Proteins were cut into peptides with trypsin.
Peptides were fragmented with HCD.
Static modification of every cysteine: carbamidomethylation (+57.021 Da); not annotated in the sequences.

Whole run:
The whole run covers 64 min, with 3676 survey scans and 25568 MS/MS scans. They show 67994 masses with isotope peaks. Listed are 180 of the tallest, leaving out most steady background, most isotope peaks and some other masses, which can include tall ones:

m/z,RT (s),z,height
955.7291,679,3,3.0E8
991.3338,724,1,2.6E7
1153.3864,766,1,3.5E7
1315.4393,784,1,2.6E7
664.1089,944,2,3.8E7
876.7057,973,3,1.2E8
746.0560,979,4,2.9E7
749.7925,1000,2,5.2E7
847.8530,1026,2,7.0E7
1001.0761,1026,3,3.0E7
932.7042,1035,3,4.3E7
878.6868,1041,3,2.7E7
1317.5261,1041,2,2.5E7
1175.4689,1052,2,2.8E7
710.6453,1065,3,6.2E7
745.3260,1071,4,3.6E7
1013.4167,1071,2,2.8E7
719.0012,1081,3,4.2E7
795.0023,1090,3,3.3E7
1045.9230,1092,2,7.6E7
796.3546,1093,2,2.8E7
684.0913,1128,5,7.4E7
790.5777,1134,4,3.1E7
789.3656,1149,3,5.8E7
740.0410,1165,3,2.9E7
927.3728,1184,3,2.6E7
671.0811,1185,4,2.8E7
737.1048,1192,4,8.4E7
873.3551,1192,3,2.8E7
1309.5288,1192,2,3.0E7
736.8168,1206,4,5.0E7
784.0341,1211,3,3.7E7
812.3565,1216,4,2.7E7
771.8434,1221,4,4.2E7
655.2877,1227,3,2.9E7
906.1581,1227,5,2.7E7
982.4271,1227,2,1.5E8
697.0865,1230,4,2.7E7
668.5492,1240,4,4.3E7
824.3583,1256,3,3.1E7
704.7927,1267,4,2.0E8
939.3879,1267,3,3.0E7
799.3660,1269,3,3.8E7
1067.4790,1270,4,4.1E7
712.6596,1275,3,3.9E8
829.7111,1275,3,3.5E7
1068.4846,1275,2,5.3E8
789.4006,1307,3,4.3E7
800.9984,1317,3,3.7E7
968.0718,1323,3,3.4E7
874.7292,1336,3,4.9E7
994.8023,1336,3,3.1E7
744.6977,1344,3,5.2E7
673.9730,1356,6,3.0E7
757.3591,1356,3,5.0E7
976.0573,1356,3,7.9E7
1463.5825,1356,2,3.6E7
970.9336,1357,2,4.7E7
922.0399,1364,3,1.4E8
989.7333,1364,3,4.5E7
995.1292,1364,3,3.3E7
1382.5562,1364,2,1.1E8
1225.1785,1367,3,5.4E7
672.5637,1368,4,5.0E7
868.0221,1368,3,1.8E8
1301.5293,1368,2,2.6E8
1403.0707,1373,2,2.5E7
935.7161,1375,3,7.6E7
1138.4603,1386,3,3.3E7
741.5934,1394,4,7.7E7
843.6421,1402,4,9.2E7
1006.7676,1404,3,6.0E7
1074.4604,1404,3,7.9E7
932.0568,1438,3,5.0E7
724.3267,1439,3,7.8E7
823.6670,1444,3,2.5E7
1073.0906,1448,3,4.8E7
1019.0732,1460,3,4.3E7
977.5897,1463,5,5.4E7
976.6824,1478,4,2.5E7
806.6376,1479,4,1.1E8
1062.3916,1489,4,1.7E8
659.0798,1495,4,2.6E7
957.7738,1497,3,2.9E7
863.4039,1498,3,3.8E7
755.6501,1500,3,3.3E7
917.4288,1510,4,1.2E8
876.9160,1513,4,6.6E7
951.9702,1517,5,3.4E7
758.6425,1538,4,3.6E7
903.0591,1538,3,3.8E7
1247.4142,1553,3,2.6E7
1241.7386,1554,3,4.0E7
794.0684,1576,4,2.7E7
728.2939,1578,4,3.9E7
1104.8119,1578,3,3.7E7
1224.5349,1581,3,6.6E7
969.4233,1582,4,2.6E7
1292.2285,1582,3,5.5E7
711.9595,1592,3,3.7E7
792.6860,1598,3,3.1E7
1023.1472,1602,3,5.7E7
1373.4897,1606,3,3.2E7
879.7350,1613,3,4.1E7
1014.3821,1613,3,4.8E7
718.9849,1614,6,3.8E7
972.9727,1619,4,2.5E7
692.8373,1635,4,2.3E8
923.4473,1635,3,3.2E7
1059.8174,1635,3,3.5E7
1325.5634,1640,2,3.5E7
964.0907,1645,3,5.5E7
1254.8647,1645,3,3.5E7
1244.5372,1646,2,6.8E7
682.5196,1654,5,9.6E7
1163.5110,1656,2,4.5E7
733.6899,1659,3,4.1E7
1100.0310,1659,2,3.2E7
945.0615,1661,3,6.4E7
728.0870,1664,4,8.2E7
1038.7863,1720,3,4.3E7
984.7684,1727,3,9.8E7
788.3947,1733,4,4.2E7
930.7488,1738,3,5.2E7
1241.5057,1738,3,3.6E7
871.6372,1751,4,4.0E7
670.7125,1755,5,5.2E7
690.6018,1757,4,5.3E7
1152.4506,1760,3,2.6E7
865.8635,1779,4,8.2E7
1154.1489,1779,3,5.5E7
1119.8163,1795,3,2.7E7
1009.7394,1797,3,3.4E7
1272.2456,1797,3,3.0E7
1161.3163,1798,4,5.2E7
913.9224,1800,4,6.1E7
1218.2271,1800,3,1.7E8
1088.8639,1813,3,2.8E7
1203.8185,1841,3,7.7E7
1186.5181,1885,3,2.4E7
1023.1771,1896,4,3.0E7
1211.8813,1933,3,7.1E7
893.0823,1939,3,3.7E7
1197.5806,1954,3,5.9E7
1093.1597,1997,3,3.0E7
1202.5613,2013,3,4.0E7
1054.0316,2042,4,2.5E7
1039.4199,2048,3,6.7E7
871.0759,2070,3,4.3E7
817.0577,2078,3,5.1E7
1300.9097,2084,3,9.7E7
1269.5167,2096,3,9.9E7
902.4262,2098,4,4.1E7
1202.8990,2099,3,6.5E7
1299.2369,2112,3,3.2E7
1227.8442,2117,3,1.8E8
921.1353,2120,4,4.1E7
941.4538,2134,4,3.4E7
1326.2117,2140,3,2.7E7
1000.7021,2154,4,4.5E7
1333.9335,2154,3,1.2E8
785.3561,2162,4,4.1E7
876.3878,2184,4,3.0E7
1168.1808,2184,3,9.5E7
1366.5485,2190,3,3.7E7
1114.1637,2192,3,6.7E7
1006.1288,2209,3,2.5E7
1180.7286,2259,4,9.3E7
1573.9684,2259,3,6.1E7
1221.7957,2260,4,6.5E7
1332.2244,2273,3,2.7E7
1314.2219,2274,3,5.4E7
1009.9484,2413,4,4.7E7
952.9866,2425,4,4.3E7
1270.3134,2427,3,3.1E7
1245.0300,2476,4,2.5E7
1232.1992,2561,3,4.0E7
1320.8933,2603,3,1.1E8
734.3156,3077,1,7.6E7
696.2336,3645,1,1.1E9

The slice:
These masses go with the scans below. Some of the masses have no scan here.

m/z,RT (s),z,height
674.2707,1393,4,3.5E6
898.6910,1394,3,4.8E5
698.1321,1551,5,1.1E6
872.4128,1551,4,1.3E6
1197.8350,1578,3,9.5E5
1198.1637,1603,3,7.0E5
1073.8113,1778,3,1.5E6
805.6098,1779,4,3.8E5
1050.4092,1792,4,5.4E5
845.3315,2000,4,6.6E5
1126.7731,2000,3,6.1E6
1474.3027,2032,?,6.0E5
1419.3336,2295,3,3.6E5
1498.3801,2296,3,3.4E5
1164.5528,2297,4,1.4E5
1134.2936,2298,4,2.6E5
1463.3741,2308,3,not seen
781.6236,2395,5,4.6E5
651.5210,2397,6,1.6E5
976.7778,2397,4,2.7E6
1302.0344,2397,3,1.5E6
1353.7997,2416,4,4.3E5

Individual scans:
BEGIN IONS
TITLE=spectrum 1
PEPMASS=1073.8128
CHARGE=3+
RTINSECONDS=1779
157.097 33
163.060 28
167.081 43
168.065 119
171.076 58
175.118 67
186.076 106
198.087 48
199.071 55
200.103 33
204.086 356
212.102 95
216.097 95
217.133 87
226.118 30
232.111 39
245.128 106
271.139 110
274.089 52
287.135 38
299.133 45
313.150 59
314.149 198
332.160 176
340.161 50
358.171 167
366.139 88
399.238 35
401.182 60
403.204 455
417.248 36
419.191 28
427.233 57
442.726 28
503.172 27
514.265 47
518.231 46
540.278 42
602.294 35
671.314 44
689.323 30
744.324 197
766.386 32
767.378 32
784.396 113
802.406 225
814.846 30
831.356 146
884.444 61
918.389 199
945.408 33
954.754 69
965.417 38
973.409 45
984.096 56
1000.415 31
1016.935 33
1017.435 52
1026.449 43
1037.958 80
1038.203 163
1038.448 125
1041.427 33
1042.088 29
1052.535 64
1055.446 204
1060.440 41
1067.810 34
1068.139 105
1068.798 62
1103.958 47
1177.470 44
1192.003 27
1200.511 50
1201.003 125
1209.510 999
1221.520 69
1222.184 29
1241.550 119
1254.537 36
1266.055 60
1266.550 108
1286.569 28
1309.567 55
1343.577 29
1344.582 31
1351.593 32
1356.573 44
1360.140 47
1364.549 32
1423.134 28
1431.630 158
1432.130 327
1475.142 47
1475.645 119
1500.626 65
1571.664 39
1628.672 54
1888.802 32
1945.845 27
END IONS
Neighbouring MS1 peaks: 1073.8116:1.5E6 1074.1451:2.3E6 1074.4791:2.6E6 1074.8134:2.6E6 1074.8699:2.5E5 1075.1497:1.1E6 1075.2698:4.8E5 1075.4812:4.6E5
Proposed peptides:
1. AAQSPFSIPNSSSGPYGSQDSVHSSPEDGGGGR	0.99
Peak annotations: 175.118 [y(1)], 198.087 [internal-QS-18], 200.103 [internal-AQ], 212.102 [internal-PN], 216.097 [internal-QS], 217.133 [internal-PF-28], 245.128 [internal-PF], 271.139 [b(3)], 287.135 [internal-AQS], 299.133 [internal-PNS], 313.150 [internal-QSP], 314.149 [internal-SPF-18], 332.160 [internal-SPF], 340.161 [b(4)-18], 358.171 [b(4)], 403.204 [y(5)], 419.191 [internal-SPFS], 518.231 [y(6)], 602.294 [b(6)], 671.314 [b(7)-18], 689.323 [b(7)], 744.324 [y(8)], 784.396 [b(8)-18], 802.406 [b(8)], 814.846 [y(17)^2], 831.356 [y(9)], 918.389 [y(10)], 973.409 [y(20)^2], 1016.935 [y(21)^2], 1017.435 [y(21)^2 iso1], 1026.449 [y(31)^3], 1055.446 [y(11)], 1060.440 [y(22)^2], 1067.810 [parent-18^3], 1068.139 [parent-17^3], 1103.958 [y(23)^2], 1200.511 [y(25)-18^2], 1201.003 [y(25)-17^2], 1209.510 [y(25)^2], 1241.550 [y(13)], 1266.055 [y(26)^2], 1266.550 [y(26)^2 iso1], 1309.567 [y(27)^2], 1351.593 [b(27)^2], 1356.573 [y(14)], 1431.630 [y(29)^2], 1432.130 [y(29)^2 iso1], 1475.142 [y(30)^2], 1475.645 [y(30)^2 iso1], 1571.664 [y(16)], 1628.672 [y(17)], 1888.802 [y(19)]

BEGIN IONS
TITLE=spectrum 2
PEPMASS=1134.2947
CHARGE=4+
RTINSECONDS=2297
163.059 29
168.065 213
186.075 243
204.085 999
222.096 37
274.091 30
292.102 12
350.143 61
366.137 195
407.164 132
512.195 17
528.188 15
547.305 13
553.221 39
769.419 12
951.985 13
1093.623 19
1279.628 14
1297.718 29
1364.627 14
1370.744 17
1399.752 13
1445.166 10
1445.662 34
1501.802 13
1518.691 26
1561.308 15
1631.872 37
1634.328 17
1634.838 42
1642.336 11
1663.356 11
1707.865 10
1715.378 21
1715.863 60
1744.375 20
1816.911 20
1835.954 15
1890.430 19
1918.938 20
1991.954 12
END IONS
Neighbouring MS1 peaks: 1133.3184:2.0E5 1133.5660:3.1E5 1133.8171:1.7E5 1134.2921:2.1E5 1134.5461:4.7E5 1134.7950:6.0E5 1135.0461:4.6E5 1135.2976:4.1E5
Proposed peptides: unassigned

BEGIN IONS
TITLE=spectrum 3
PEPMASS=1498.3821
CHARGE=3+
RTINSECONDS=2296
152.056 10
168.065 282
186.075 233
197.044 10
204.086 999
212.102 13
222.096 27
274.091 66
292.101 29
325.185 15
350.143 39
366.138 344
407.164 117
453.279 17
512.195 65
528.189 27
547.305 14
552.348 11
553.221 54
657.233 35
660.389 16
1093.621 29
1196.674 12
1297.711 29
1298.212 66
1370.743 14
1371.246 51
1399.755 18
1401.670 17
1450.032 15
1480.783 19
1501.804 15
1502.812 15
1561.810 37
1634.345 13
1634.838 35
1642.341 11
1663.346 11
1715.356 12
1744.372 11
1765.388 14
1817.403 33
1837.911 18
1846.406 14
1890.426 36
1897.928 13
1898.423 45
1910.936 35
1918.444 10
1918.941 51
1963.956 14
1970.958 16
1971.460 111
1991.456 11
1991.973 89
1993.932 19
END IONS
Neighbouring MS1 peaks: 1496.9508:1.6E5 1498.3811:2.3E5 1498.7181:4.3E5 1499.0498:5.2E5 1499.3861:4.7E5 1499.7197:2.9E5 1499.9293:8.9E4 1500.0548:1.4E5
Proposed peptides: unidentified

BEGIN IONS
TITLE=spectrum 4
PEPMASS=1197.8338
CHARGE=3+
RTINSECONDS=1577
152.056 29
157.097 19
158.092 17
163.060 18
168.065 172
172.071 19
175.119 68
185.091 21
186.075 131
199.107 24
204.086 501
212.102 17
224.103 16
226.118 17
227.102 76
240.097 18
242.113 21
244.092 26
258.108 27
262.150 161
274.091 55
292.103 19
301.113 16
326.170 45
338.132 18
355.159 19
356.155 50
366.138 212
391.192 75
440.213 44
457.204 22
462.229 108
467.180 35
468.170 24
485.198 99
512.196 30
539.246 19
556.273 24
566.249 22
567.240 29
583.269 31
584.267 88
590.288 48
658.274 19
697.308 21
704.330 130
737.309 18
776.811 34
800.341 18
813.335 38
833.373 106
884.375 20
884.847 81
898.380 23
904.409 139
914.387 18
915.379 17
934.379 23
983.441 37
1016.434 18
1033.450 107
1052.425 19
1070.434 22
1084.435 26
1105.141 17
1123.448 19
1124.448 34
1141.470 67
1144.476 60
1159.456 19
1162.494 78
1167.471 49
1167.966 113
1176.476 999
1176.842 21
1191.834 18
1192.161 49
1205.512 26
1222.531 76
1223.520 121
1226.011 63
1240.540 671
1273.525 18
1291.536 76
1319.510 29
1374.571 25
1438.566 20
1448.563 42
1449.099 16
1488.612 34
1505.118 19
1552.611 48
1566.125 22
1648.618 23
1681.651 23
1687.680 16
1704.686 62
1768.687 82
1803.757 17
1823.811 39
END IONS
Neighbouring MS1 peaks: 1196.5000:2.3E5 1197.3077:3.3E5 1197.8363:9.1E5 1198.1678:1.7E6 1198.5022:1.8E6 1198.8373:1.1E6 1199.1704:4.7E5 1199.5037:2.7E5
Proposed peptides:
1. QEPEVNGGSGDAVPSGNEVSENM[Oxidation]EEEAENQAESR	0.99
Peak annotations: 157.097 [internal-PS-28], 158.092 [y(1)-17], 172.071 [internal-NG], 175.119 [y(1)], 185.091 [internal-PS], 199.107 [internal-EP-28], 224.103 [internal-PSG-18], 227.102 [internal-EP], 240.097 [b(2)-18], 242.113 [internal-PSG], 244.092 [internal-NE], 258.108 [b(2)], 262.150 [y(2)], 301.113 [internal-GNE], 326.170 [internal-PEV], 338.132 [b(3)-17], 355.159 [b(3)], 356.155 [internal-PSGN], 391.192 [y(3)], 440.213 [internal-PEVN], 462.229 [y(4)], 467.180 [b(4)-17], 485.198 [internal-PSGNE], 566.249 [b(5)-17], 583.269 [b(5)], 584.267 [internal-PSGNEV], 590.288 [y(5)], 697.308 [b(6)], 704.330 [y(6)], 737.309 [b(7)-17], 776.811 [y(13)^2], 833.373 [y(7)], 884.847 [y(15)^2], 898.380 [b(9)], 904.409 [y(8)], 934.379 [y(16)^2], 1033.450 [y(9)], 1052.425 [b(11)-18], 1070.434 [b(11)], 1084.435 [y(19)^2], 1124.448 [b(12)-17], 1141.470 [b(12)], 1144.476 [y(10)-18], 1162.494 [y(10)], 1167.471 [y(21)-18^2], 1167.966 [y(21)-17^2], 1176.476 [y(21)^2], 1191.834 [parent-18^3], 1192.161 [parent-17^3], 1222.531 [b(13)-18], 1223.520 [b(13)-17], 1226.011 [y(22)^2], 1240.540 [b(13)], 1273.525 [y(11)-18], 1291.536 [y(11)], 1374.571 [y(12)-64], 1438.566 [y(12)], 1488.612 [y(13)-64], 1505.118 [y(29)^2], 1552.611 [y(13)], 1681.651 [y(14)], 1704.686 [y(15)-64], 1768.687 [y(15)], 1803.757 [y(16)-64], 1823.811 [b(19)]

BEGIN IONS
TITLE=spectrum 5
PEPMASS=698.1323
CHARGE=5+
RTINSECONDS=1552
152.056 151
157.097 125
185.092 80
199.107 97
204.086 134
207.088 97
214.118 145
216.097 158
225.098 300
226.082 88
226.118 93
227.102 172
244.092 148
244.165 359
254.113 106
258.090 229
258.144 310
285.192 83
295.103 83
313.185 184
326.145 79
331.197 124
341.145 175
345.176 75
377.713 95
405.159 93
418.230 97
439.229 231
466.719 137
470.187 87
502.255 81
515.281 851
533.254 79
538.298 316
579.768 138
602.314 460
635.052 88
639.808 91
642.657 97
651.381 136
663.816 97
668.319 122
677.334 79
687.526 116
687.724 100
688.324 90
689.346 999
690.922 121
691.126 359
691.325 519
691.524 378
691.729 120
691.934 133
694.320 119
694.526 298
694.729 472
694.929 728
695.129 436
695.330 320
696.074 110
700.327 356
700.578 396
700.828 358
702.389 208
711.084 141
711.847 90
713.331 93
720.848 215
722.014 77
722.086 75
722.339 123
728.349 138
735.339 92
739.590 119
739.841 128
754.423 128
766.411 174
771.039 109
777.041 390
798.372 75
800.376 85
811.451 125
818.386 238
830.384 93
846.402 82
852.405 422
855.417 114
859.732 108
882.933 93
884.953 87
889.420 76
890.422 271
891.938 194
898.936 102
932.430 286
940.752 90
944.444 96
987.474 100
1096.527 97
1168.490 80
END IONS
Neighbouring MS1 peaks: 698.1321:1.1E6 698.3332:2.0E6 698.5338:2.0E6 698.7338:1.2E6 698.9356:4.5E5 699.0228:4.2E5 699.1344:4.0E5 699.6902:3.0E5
Proposed peptides:
1. HSTIVLDTNDKESPTASKPCFPENESSPSSPK	0.99
Peak annotations: 157.097 [y(3)-18^2], 185.092 [internal-SP], 199.107 [internal-PT], 207.088 [b(2)-18], 216.097 [internal-TN], 225.098 [b(2)], 226.082 [internal-EN-18], 227.102 [internal-PE], 244.092 [internal-EN], 244.165 [y(2)], 258.090 [internal-PC], 258.144 [y(5)^2], 313.185 [y(3)-18], 326.145 [b(3)], 331.197 [y(3)], 341.145 [internal-PEN], 345.176 [y(7)^2], 405.159 [internal-PCF], 418.230 [y(4)], 439.229 [b(4)], 466.719 [y(9)^2], 470.187 [internal-PENE], 515.281 [y(5)], 533.254 [internal-KPCF], 538.298 [b(5)], 579.768 [y(11)^2], 602.314 [y(6)], 651.381 [b(6)], 677.334 [b(12)^2], 689.346 [y(7)], 694.526 [parent-18^5], 694.729 [parent-17^5], 694.929 [parent-17^5 iso1], 695.129 [parent-17^5 iso2], 695.330 [parent-17^5 iso3], 711.847 [b(13)-18^2], 720.848 [b(13)^2], 766.411 [b(7)], 777.041 [b(21)^3], 800.376 [y(8)-18], 818.386 [y(8)], 852.405 [b(23)^3], 855.417 [b(16)^2], 890.422 [b(24)^3], 898.936 [b(17)^2], 932.430 [y(9)], 1096.527 [b(10)]

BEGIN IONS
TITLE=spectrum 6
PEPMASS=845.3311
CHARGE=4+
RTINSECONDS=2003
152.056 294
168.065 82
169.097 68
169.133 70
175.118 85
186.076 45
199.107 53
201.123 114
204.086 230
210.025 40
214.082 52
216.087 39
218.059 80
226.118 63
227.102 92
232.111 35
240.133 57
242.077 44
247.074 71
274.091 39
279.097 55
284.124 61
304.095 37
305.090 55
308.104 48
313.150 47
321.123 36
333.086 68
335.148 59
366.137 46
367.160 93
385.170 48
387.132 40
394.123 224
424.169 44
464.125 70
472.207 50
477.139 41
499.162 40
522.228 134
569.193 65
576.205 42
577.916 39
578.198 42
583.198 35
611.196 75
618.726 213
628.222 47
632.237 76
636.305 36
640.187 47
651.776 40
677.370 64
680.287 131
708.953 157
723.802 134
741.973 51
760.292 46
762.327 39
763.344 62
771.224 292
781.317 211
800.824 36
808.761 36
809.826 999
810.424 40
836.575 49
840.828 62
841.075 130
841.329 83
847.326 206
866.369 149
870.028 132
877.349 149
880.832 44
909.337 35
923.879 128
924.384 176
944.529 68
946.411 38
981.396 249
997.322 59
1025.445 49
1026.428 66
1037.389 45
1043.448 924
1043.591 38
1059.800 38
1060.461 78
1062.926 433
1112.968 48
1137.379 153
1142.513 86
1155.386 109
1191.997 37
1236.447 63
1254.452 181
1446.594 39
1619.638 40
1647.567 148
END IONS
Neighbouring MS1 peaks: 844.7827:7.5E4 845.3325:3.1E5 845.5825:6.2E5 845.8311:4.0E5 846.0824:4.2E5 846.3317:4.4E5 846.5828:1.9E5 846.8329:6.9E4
Proposed peptides:
1. MDGCFCPEGTVYDDIGDSGCVPVSQCHCR	0.99
Peak annotations: 175.118 [y(1)], 199.107 [internal-PE-28], 201.123 [internal-TV], 218.059 [internal-GC], 227.102 [internal-PE], 247.074 [b(2)], 279.097 [internal-YD], 284.124 [internal-PEG], 304.095 [b(3)], 305.090 [internal-SGC], 308.104 [internal-CF], 333.086 [internal-DGC], 335.148 [y(2)], 385.170 [internal-PEGT], 387.132 [internal-CPE], 394.123 [internal-YDD], 424.169 [y(6)^2], 464.125 [b(4)], 472.207 [y(3)], 522.228 [y(8)^2], 577.916 [y(15)^3], 583.198 [a(5)], 611.196 [b(5)], 632.237 [y(4)], 651.776 [y(10)^2], 680.287 [y(11)^2], 708.953 [y(18)^3], 723.802 [y(12)^2], 741.973 [y(19)^3], 760.292 [y(5)], 771.224 [b(6)], 781.317 [y(13)^2], 800.824 [y(14)-18^2], 809.826 [y(14)^2], 840.828 [parent-18^4], 841.075 [parent-17^4], 841.329 [parent-17^4 iso1], 847.326 [y(6)], 866.369 [y(15)^2], 870.028 [y(23)^3], 923.879 [y(16)^2], 924.384 [y(16)^2 iso1], 981.396 [y(17)^2], 997.322 [b(8)], 1025.445 [y(8)-18], 1026.428 [y(8)-17], 1043.448 [y(8)], 1062.926 [y(18)^2], 1137.379 [b(10)-18], 1142.513 [y(9)], 1155.386 [b(10)], 1236.447 [b(11)-18], 1254.452 [b(11)], 1446.594 [y(12)], 1647.567 [b(14)]
Looks chimeric with: GAPSPGVLGPHASEPQLAPPACTPAAPAVPGPPGPR [z=4] - 226.118 [b(3)], 313.150 [b(4)], 677.370 [y(7)], 944.529 [y(10)]

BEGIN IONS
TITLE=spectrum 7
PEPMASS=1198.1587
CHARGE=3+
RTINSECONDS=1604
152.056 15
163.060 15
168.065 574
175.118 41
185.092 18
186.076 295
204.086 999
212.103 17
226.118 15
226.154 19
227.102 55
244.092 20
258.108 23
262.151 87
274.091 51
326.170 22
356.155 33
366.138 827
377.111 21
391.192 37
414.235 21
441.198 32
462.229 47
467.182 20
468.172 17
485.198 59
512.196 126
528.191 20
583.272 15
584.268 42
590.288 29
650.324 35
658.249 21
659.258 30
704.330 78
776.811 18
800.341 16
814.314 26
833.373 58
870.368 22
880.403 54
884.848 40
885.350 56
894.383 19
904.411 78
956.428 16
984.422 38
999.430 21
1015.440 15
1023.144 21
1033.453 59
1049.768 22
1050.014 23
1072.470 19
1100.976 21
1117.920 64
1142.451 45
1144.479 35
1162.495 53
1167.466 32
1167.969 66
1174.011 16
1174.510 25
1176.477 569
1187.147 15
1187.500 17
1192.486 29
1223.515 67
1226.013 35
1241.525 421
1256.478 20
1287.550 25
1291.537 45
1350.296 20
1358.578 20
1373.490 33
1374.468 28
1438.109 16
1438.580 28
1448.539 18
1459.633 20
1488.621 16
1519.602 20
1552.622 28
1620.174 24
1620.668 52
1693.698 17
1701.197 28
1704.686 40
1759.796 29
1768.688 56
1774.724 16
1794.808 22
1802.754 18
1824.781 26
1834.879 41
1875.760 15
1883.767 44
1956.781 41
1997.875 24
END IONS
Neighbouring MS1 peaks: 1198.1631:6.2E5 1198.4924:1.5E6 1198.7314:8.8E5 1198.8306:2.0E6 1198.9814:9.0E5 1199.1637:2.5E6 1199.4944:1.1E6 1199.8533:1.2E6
Relative to scan 4, the neutral mass is about 0.97 Da heavier. Shared peaks include that scan's y(11), y(12), y(13), y(13)^2, y(15), y(15)^2, y(21)^2 and y(22)^2. Shifted by that mass: scan 4's b(12) to 1142.451, b(13) to 1241.525, b(19) to 1824.781.
Proposed peptides:
1. QEPEVN[Deamidated]GGSGDAVPSGNEVSENM[Oxidation]EEEAENQAESR	0.90
Peak annotations: 175.118 [y(1)], 244.092 [internal-GDA], 258.108 [b(2)], 262.151 [y(2)], 326.170 [internal-PEV], 356.155 [internal-PSGN], 391.192 [y(3)], 441.198 [internal-PEVN[Deamidated]], 462.229 [y(4)], 485.198 [internal-PSGNE], 583.272 [b(5)], 584.268 [internal-PSGNEV], 590.288 [y(5)], 704.330 [y(6)], 776.811 [y(13)^2], 833.373 [y(7)], 884.848 [y(15)^2], 885.350 [y(15)^2 iso1], 904.411 [y(8)], 1015.440 [y(9)-18], 1033.453 [y(9)], 1142.451 [b(12)], 1144.479 [y(10)-18], 1162.495 [y(10)], 1167.466 [y(21)-18^2], 1167.969 [y(21)-17^2], 1176.477 [y(21)^2], 1192.486 [parent-17^3], 1223.515 [b(13)-18], 1226.013 [y(22)^2], 1241.525 [b(13)], 1291.537 [y(11)], 1438.580 [y(12)], 1488.621 [y(13)-64], 1552.622 [y(13)], 1704.686 [y(15)-64], 1768.688 [y(15)], 1824.781 [b(19)]

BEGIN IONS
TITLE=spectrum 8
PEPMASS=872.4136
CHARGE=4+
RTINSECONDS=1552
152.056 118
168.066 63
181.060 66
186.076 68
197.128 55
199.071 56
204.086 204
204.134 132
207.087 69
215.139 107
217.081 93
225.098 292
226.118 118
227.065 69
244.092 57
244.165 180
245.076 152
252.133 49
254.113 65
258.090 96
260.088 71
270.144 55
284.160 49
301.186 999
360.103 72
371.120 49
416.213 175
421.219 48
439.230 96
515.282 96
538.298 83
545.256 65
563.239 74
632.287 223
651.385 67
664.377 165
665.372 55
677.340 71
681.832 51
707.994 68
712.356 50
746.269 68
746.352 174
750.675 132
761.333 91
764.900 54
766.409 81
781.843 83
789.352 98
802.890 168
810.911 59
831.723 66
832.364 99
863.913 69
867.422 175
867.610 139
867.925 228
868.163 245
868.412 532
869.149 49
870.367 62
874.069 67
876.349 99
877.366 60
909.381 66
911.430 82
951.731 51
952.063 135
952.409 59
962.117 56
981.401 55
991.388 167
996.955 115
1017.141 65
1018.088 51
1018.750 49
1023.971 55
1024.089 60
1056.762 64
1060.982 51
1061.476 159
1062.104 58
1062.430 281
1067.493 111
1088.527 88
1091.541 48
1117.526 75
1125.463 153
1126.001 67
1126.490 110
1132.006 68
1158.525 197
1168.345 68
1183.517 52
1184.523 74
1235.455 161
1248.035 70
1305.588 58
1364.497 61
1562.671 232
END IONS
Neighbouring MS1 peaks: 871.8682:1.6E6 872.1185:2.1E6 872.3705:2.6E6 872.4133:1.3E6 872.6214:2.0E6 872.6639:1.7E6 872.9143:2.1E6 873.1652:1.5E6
The same neutral mass as scan 5, at another charge and at about the same time. Shared peaks include scan 5's b(2), b(4), b(5), b(6), b(7), b(12)^2, y(2) and y(5).
Proposed peptides:
1. HSTIVLDTNDKESPTASKPCFPENESSPSSPK	0.90
Peak annotations: 207.087 [b(2)-18], 225.098 [b(2)], 244.165 [y(2)], 252.133 [internal-PTA-18], 270.144 [internal-PTA], 421.219 [b(4)-18], 439.230 [b(4)], 515.282 [y(5)], 538.298 [b(5)], 651.385 [b(6)], 677.340 [b(12)^2], 766.409 [b(7)], 781.843 [y(14)^2], 868.163 [parent-17^4], 868.412 [parent-17^4 iso1], 874.069 [y(24)^3], 1023.971 [y(19)^2], 1061.476 [y(10)], 1067.493 [y(20)^2], 1091.541 [b(20)^2], 1132.006 [y(21)^2], 1158.525 [y(11)], 1305.588 [y(12)], 1562.671 [y(14)]
Looks chimeric with: LKDLGHPVEEEDELESGDQEDEDDESEDPGK [z=4] - 204.134 [y(2)], 301.186 [y(3)], 416.213 [y(4)], 545.256 [y(5)], 632.287 [y(6)], 664.377 [b(6)], 761.333 [y(7)], 991.388 [y(9)], 1235.455 [y(11)], 1364.497 [y(12)]

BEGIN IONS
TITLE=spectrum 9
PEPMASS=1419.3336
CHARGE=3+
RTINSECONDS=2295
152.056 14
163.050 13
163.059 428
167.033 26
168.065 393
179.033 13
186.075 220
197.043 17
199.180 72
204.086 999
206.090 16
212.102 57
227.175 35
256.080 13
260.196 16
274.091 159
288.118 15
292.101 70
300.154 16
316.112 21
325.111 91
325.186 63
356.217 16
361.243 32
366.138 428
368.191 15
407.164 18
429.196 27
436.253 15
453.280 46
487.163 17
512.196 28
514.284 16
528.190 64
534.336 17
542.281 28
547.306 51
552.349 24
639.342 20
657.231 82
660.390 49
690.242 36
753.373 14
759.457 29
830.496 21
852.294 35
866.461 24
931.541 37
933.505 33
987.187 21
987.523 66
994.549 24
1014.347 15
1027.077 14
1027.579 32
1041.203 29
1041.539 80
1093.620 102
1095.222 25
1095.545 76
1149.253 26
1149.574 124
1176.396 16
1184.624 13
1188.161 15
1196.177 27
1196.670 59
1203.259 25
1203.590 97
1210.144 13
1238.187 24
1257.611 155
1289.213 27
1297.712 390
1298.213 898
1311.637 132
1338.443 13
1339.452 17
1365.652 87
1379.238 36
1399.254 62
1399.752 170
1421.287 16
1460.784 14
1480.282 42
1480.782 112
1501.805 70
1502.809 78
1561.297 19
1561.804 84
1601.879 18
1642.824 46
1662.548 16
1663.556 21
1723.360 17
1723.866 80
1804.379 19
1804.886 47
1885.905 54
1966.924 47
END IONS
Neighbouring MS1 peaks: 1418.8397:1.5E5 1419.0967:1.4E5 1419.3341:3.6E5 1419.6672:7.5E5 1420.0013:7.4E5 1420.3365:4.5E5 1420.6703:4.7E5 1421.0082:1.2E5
Proposed peptides:
1. IIEGEPNLKVPGNVTAVLGETLK plus an N-glycan near 1865 Da; its composition is open	0.90
Peak annotations: 168.065 [HexNAc-2H2O], 186.075 [HexNAc-H2O], 199.180 [a(2)], 204.086 [HexNAc], 212.102 [internal-PN], 227.175 [b(2)], 260.196 [y(2)], 288.118 [internal-GET], 300.154 [internal-IEG], 316.112 [internal-EGE], 325.186 [internal-PNL], 356.217 [b(3)], 361.243 [y(3)], 366.138 [HexHexNAc], 368.191 [internal-VPGN], 429.196 [internal-IEGE], 453.280 [internal-PNLK], 514.284 [a(5)], 528.190 [Hex2HexNAc], 542.281 [b(5)], 547.306 [y(5)], 552.349 [internal-PNLKV], 660.390 [y(6)], 753.373 [b(7)], 759.457 [y(7)], 830.496 [y(8)], 866.461 [b(8)], 931.541 [y(9)], 987.187 [Y3^3], 987.523 [Y3^3 iso1], 994.549 [b(9)], 1041.203 [Y4^3], 1041.539 [Y4^3 iso1], 1093.620 [b(10)], 1095.222 [Y5^3], 1196.177 [Y0^2], 1196.670 [Y0^2 iso1], 1297.712 [Y1^2], 1298.213 [Y1^2 iso1], 1399.254 [Y2^2], 1399.752 [Y2^2 iso1], 1480.282 [Y3^2], 1480.782 [Y3^2 iso1], 1561.297 [Y4^2]

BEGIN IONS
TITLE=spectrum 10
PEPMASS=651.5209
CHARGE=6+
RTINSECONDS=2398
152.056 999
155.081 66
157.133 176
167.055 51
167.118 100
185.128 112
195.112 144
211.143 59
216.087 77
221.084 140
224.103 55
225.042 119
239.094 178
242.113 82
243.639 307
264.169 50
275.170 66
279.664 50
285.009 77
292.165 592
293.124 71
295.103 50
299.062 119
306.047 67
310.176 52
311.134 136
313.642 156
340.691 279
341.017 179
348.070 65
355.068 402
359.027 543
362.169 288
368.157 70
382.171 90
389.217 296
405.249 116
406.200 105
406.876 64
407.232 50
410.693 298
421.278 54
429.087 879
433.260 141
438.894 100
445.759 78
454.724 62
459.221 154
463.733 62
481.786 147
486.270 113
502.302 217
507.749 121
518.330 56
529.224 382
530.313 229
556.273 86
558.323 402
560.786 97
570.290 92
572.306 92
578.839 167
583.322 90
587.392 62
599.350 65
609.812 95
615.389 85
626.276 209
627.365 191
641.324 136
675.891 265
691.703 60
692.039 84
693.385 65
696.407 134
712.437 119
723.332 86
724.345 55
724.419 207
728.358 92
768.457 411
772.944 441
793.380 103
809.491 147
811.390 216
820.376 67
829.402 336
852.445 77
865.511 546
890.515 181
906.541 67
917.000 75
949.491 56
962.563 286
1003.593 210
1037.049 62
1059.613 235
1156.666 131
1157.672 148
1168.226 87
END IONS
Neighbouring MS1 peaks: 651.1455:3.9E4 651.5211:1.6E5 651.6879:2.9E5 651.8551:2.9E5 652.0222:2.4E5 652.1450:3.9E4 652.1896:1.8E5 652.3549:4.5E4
Proposed peptides:
1. ALEQQASTPPPPPPPPLLPGSSAEPPPPPPPPPLPSVGAK	0.90
Peak annotations: 157.133 [a(2)], 167.118 [b(2)-18], 185.128 [b(2)], 224.103 [internal-PGS-18], 242.113 [internal-PGS], 275.170 [y(3)], 279.664 [y(6)^2], 292.165 [internal-PPP], 389.217 [internal-PPPP], 405.249 [internal-PPPL], 421.278 [internal-PPLL], 433.260 [y(9)^2], 481.786 [y(10)^2], 486.270 [internal-PPPPP], 502.302 [internal-PPPPL], 518.330 [internal-PPPLL], 529.224 [internal-PGSSAE], 530.313 [y(11)^2], 558.323 [y(6)], 570.290 [b(5)], 578.839 [y(12)^2], 583.322 [internal-PPPPPP], 599.350 [internal-PPPPPL], 615.389 [internal-PPPPLL], 627.365 [y(13)^2], 641.324 [b(6)], 675.891 [y(14)^2], 724.419 [y(15)^2], 728.358 [b(7)], 768.457 [y(8)], 772.944 [y(16)^2], 811.390 [b(8)-18], 829.402 [b(8)], 865.511 [y(9)], 962.563 [y(10)], 1037.049 [y(22)^2], 1059.613 [y(11)], 1156.666 [y(12)], 1157.672 [y(12) iso1]

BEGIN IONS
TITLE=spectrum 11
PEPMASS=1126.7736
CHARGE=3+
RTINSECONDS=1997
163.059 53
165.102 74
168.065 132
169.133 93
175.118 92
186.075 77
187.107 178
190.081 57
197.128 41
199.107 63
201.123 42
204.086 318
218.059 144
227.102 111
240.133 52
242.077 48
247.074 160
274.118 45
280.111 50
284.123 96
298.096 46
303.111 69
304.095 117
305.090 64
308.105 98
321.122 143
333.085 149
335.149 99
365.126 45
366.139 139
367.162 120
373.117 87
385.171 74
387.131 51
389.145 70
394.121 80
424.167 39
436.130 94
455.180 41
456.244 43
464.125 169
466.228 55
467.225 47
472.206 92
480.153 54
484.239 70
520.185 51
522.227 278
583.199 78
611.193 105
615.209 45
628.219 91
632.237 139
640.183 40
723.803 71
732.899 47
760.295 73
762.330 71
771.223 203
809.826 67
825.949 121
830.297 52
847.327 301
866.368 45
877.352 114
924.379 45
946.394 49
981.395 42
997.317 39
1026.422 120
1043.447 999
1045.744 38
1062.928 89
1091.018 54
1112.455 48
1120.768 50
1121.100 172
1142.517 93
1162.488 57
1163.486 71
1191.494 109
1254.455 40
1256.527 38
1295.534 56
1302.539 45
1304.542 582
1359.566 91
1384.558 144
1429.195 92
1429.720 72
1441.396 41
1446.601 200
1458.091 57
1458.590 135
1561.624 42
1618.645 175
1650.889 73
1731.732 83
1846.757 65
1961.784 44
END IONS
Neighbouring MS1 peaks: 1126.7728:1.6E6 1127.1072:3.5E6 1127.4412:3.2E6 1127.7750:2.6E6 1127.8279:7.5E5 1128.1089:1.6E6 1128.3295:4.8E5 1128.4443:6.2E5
Same neutral mass as scan 6, in a different charge state and at about the same time. Recurring here: scan 6's y(8)^2, y(9), y(12), y(12)^2, y(14)^2, y(15)^2, y(17)^2 and y(18)^2.
Proposed peptides:
1. MDGCFCPEGTVYDDIGDSGCVPVSQCHCR	0.99
Peak annotations: 169.133 [internal-VP-28], 175.118 [y(1)], 187.107 [internal-VS], 197.128 [internal-VP], 199.107 [internal-PE-28], 201.123 [internal-TV], 218.059 [internal-GC], 227.102 [internal-PE], 247.074 [b(2)], 284.123 [internal-PEG], 298.096 [internal-CH], 304.095 [b(3)], 305.090 [internal-SGC], 308.105 [y(4)-17^2], 333.085 [internal-DGC], 335.149 [y(2)], 365.126 [internal-GCF], 385.171 [internal-PEGT], 387.131 [internal-CPE], 394.121 [internal-YDD], 424.167 [y(6)^2], 436.130 [a(4)], 455.180 [y(3)-17], 464.125 [b(4)], 472.206 [y(3)], 480.153 [internal-DGCF], 484.239 [internal-PEGTV], 522.227 [y(8)^2], 583.199 [a(5)], 611.193 [b(5)], 615.209 [y(4)-17], 632.237 [y(4)], 723.803 [y(12)^2], 760.295 [y(5)], 771.223 [b(6)], 809.826 [y(14)^2], 830.297 [y(6)-17], 847.327 [y(6)], 866.368 [y(15)^2], 946.394 [y(7)], 981.395 [y(17)^2], 997.317 [b(8)], 1026.422 [y(8)-17], 1043.447 [y(8)], 1062.928 [y(18)^2], 1112.455 [y(19)^2], 1120.768 [parent-18^3], 1121.100 [parent-17^3], 1142.517 [y(9)], 1191.494 [y(21)^2], 1254.455 [b(11)], 1295.534 [y(23)-18^2], 1302.539 [y(10)], 1304.542 [y(23)^2], 1359.566 [y(11)], 1384.558 [y(24)^2], 1446.601 [y(12)], 1458.091 [y(25)^2], 1458.590 [y(25)^2 iso1], 1561.624 [y(13)], 1618.645 [y(14)], 1731.732 [y(15)], 1846.757 [y(16)], 1961.784 [y(17)]

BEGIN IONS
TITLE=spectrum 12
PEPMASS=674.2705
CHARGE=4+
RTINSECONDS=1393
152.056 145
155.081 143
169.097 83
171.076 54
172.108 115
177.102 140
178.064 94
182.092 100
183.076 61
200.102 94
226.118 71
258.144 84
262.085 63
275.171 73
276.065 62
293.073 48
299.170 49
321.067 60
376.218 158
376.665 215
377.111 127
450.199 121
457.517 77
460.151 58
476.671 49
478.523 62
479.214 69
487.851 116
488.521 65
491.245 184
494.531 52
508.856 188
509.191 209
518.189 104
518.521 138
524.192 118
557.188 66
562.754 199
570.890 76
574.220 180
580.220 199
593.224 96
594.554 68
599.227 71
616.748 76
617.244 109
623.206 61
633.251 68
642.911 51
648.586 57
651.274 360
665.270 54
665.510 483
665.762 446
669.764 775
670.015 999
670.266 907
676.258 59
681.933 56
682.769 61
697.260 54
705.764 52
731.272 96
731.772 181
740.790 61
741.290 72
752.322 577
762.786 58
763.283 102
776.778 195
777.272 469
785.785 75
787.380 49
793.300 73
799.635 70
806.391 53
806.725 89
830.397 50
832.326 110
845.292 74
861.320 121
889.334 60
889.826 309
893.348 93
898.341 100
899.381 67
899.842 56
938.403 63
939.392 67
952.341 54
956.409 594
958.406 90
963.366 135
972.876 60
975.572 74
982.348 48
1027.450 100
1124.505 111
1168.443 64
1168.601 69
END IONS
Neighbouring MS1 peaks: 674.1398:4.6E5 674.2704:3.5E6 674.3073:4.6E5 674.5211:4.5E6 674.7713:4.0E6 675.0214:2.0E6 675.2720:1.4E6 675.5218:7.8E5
Proposed peptides:
1. QAVCCEDHIHCCPAGFTCDTQK	0.99
Peak annotations: 169.097 [internal-PA], 172.108 [a(2)], 182.092 [b(2)-18], 183.076 [b(2)-17], 200.102 [b(2)], 226.118 [internal-PAG], 258.144 [y(2)-17], 262.085 [internal-TC], 275.171 [y(2)], 276.065 [internal-CD], 293.073 [internal-CC-28], 299.170 [b(3)], 321.067 [internal-CC], 376.218 [y(3)], 376.665 [y(6)^2], 377.111 [internal-TCD], 450.199 [y(7)^2], 491.245 [y(4)], 524.192 [b(12)^3], 562.754 [y(10)^2], 580.220 [b(14)^3], 599.227 [b(15)^3], 616.748 [b(10)-18^2], 617.244 [b(10)-17^2], 651.274 [y(5)], 669.764 [parent-18^4], 670.015 [parent-17^4], 670.266 [parent-17^4 iso1], 681.933 [b(17)^3], 697.260 [b(11)-17^2], 705.764 [b(11)^2], 752.322 [y(6)], 776.778 [b(12)-18^2], 777.272 [b(12)-17^2], 785.785 [b(12)^2], 832.326 [y(20)^3], 845.292 [b(7)-18], 861.320 [b(14)-17^2], 889.334 [b(15)-18^2], 889.826 [b(15)-17^2], 898.341 [b(15)^2], 938.403 [y(8)-18], 939.392 [y(8)-17], 956.409 [y(8)], 963.366 [b(16)-17^2], 982.348 [b(8)-18], 1027.450 [y(9)], 1124.505 [y(10)]

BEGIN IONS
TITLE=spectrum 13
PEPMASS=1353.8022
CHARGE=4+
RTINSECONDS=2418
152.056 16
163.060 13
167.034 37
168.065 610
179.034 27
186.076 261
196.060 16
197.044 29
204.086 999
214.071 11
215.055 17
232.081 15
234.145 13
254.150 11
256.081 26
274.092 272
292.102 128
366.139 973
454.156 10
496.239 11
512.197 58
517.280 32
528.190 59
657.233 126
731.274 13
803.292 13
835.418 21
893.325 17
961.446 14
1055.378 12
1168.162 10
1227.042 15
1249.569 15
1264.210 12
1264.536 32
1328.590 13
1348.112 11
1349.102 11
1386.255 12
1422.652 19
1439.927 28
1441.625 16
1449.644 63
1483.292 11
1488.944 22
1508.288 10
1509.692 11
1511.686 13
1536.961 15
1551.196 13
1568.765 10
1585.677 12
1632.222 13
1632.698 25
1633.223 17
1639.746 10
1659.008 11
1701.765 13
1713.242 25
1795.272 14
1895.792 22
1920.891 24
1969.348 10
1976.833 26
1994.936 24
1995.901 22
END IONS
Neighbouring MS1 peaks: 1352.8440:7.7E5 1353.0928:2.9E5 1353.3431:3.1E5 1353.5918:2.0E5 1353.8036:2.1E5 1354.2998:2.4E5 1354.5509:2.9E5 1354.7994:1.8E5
Proposed peptides: unknown

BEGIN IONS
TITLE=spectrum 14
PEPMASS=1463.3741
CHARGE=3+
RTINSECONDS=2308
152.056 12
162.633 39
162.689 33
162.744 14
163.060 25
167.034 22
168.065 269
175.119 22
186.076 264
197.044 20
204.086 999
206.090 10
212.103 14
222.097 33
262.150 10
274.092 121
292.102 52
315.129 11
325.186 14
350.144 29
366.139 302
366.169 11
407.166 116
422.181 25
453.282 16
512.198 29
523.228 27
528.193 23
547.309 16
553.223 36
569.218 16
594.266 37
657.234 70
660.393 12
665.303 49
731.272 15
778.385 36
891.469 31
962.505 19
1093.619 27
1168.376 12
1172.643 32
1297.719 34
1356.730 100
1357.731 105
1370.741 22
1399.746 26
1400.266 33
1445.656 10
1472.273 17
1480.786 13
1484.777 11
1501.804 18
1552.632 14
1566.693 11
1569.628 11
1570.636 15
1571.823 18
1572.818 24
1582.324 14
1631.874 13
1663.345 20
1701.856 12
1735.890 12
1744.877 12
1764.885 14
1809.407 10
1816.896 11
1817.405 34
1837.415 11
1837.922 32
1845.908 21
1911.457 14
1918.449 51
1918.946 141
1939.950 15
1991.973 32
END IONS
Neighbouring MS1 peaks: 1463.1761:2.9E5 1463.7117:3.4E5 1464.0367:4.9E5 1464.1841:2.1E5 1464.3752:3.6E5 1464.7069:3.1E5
Proposed peptides: no reliable match

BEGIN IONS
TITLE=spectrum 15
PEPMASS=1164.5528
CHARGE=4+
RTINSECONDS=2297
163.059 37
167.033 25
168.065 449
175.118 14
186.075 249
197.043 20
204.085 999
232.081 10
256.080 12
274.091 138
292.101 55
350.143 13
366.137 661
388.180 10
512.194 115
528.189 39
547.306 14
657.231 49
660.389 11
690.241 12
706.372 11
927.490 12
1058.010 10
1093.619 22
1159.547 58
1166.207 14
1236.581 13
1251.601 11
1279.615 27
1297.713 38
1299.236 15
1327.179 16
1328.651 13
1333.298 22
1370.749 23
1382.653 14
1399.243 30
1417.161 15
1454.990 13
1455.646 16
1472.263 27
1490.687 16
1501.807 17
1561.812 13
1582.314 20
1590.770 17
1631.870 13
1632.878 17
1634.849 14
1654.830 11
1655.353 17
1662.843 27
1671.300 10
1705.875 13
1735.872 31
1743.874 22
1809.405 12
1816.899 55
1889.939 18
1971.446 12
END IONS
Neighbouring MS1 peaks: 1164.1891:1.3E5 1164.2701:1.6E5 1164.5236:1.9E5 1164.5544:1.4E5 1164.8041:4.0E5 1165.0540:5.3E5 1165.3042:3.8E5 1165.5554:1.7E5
Proposed peptides: no confident match

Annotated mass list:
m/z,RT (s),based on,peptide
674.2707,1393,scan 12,QAVCCEDHIHCCPAGFTCDTQK
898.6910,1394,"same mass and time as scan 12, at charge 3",QAVCCEDHIHCCPAGFTCDTQK
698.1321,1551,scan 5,HSTIVLDTNDKESPTASKPCFPENESSPSSPK
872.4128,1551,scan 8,HSTIVLDTNDKESPTASKPCFPENESSPSSPK
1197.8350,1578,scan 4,QEPEVNGGSGDAVPSGNEVSENM[Oxidation]EEEAENQAESR
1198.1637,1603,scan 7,QEPEVN[Deamidated]GGSGDAVPSGNEVSENM[Oxidation]EEEAENQAESR
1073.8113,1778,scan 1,AAQSPFSIPNSSSGPYGSQDSVHSSPEDGGGGR
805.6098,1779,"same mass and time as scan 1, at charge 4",AAQSPFSIPNSSSGPYGSQDSVHSSPEDGGGGR
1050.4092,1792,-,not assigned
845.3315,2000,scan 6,MDGCFCPEGTVYDDIGDSGCVPVSQCHCR
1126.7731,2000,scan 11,MDGCFCPEGTVYDDIGDSGCVPVSQCHCR
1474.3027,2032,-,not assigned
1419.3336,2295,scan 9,IIEGEPNLKVPGNVTAVLGETLK carrying about 1865 Da of N-glycan of unsettled composition
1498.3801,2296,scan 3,not assigned
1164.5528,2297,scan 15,not assigned
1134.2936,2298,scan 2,not assigned
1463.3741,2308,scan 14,not assigned
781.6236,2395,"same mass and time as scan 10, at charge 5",ALEQQASTPPPPPPPPLLPGSSAEPPPPPPPPPLPSVGAK
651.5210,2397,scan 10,ALEQQASTPPPPPPPPLLPGSSAEPPPPPPPPPLPSVGAK
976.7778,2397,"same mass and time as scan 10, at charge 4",ALEQQASTPPPPPPPPLLPGSSAEPPPPPPPPPLPSVGAK
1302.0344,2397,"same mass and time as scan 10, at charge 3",ALEQQASTPPPPPPPPLLPGSSAEPPPPPPPPPLPSVGAK
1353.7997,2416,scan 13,not assigned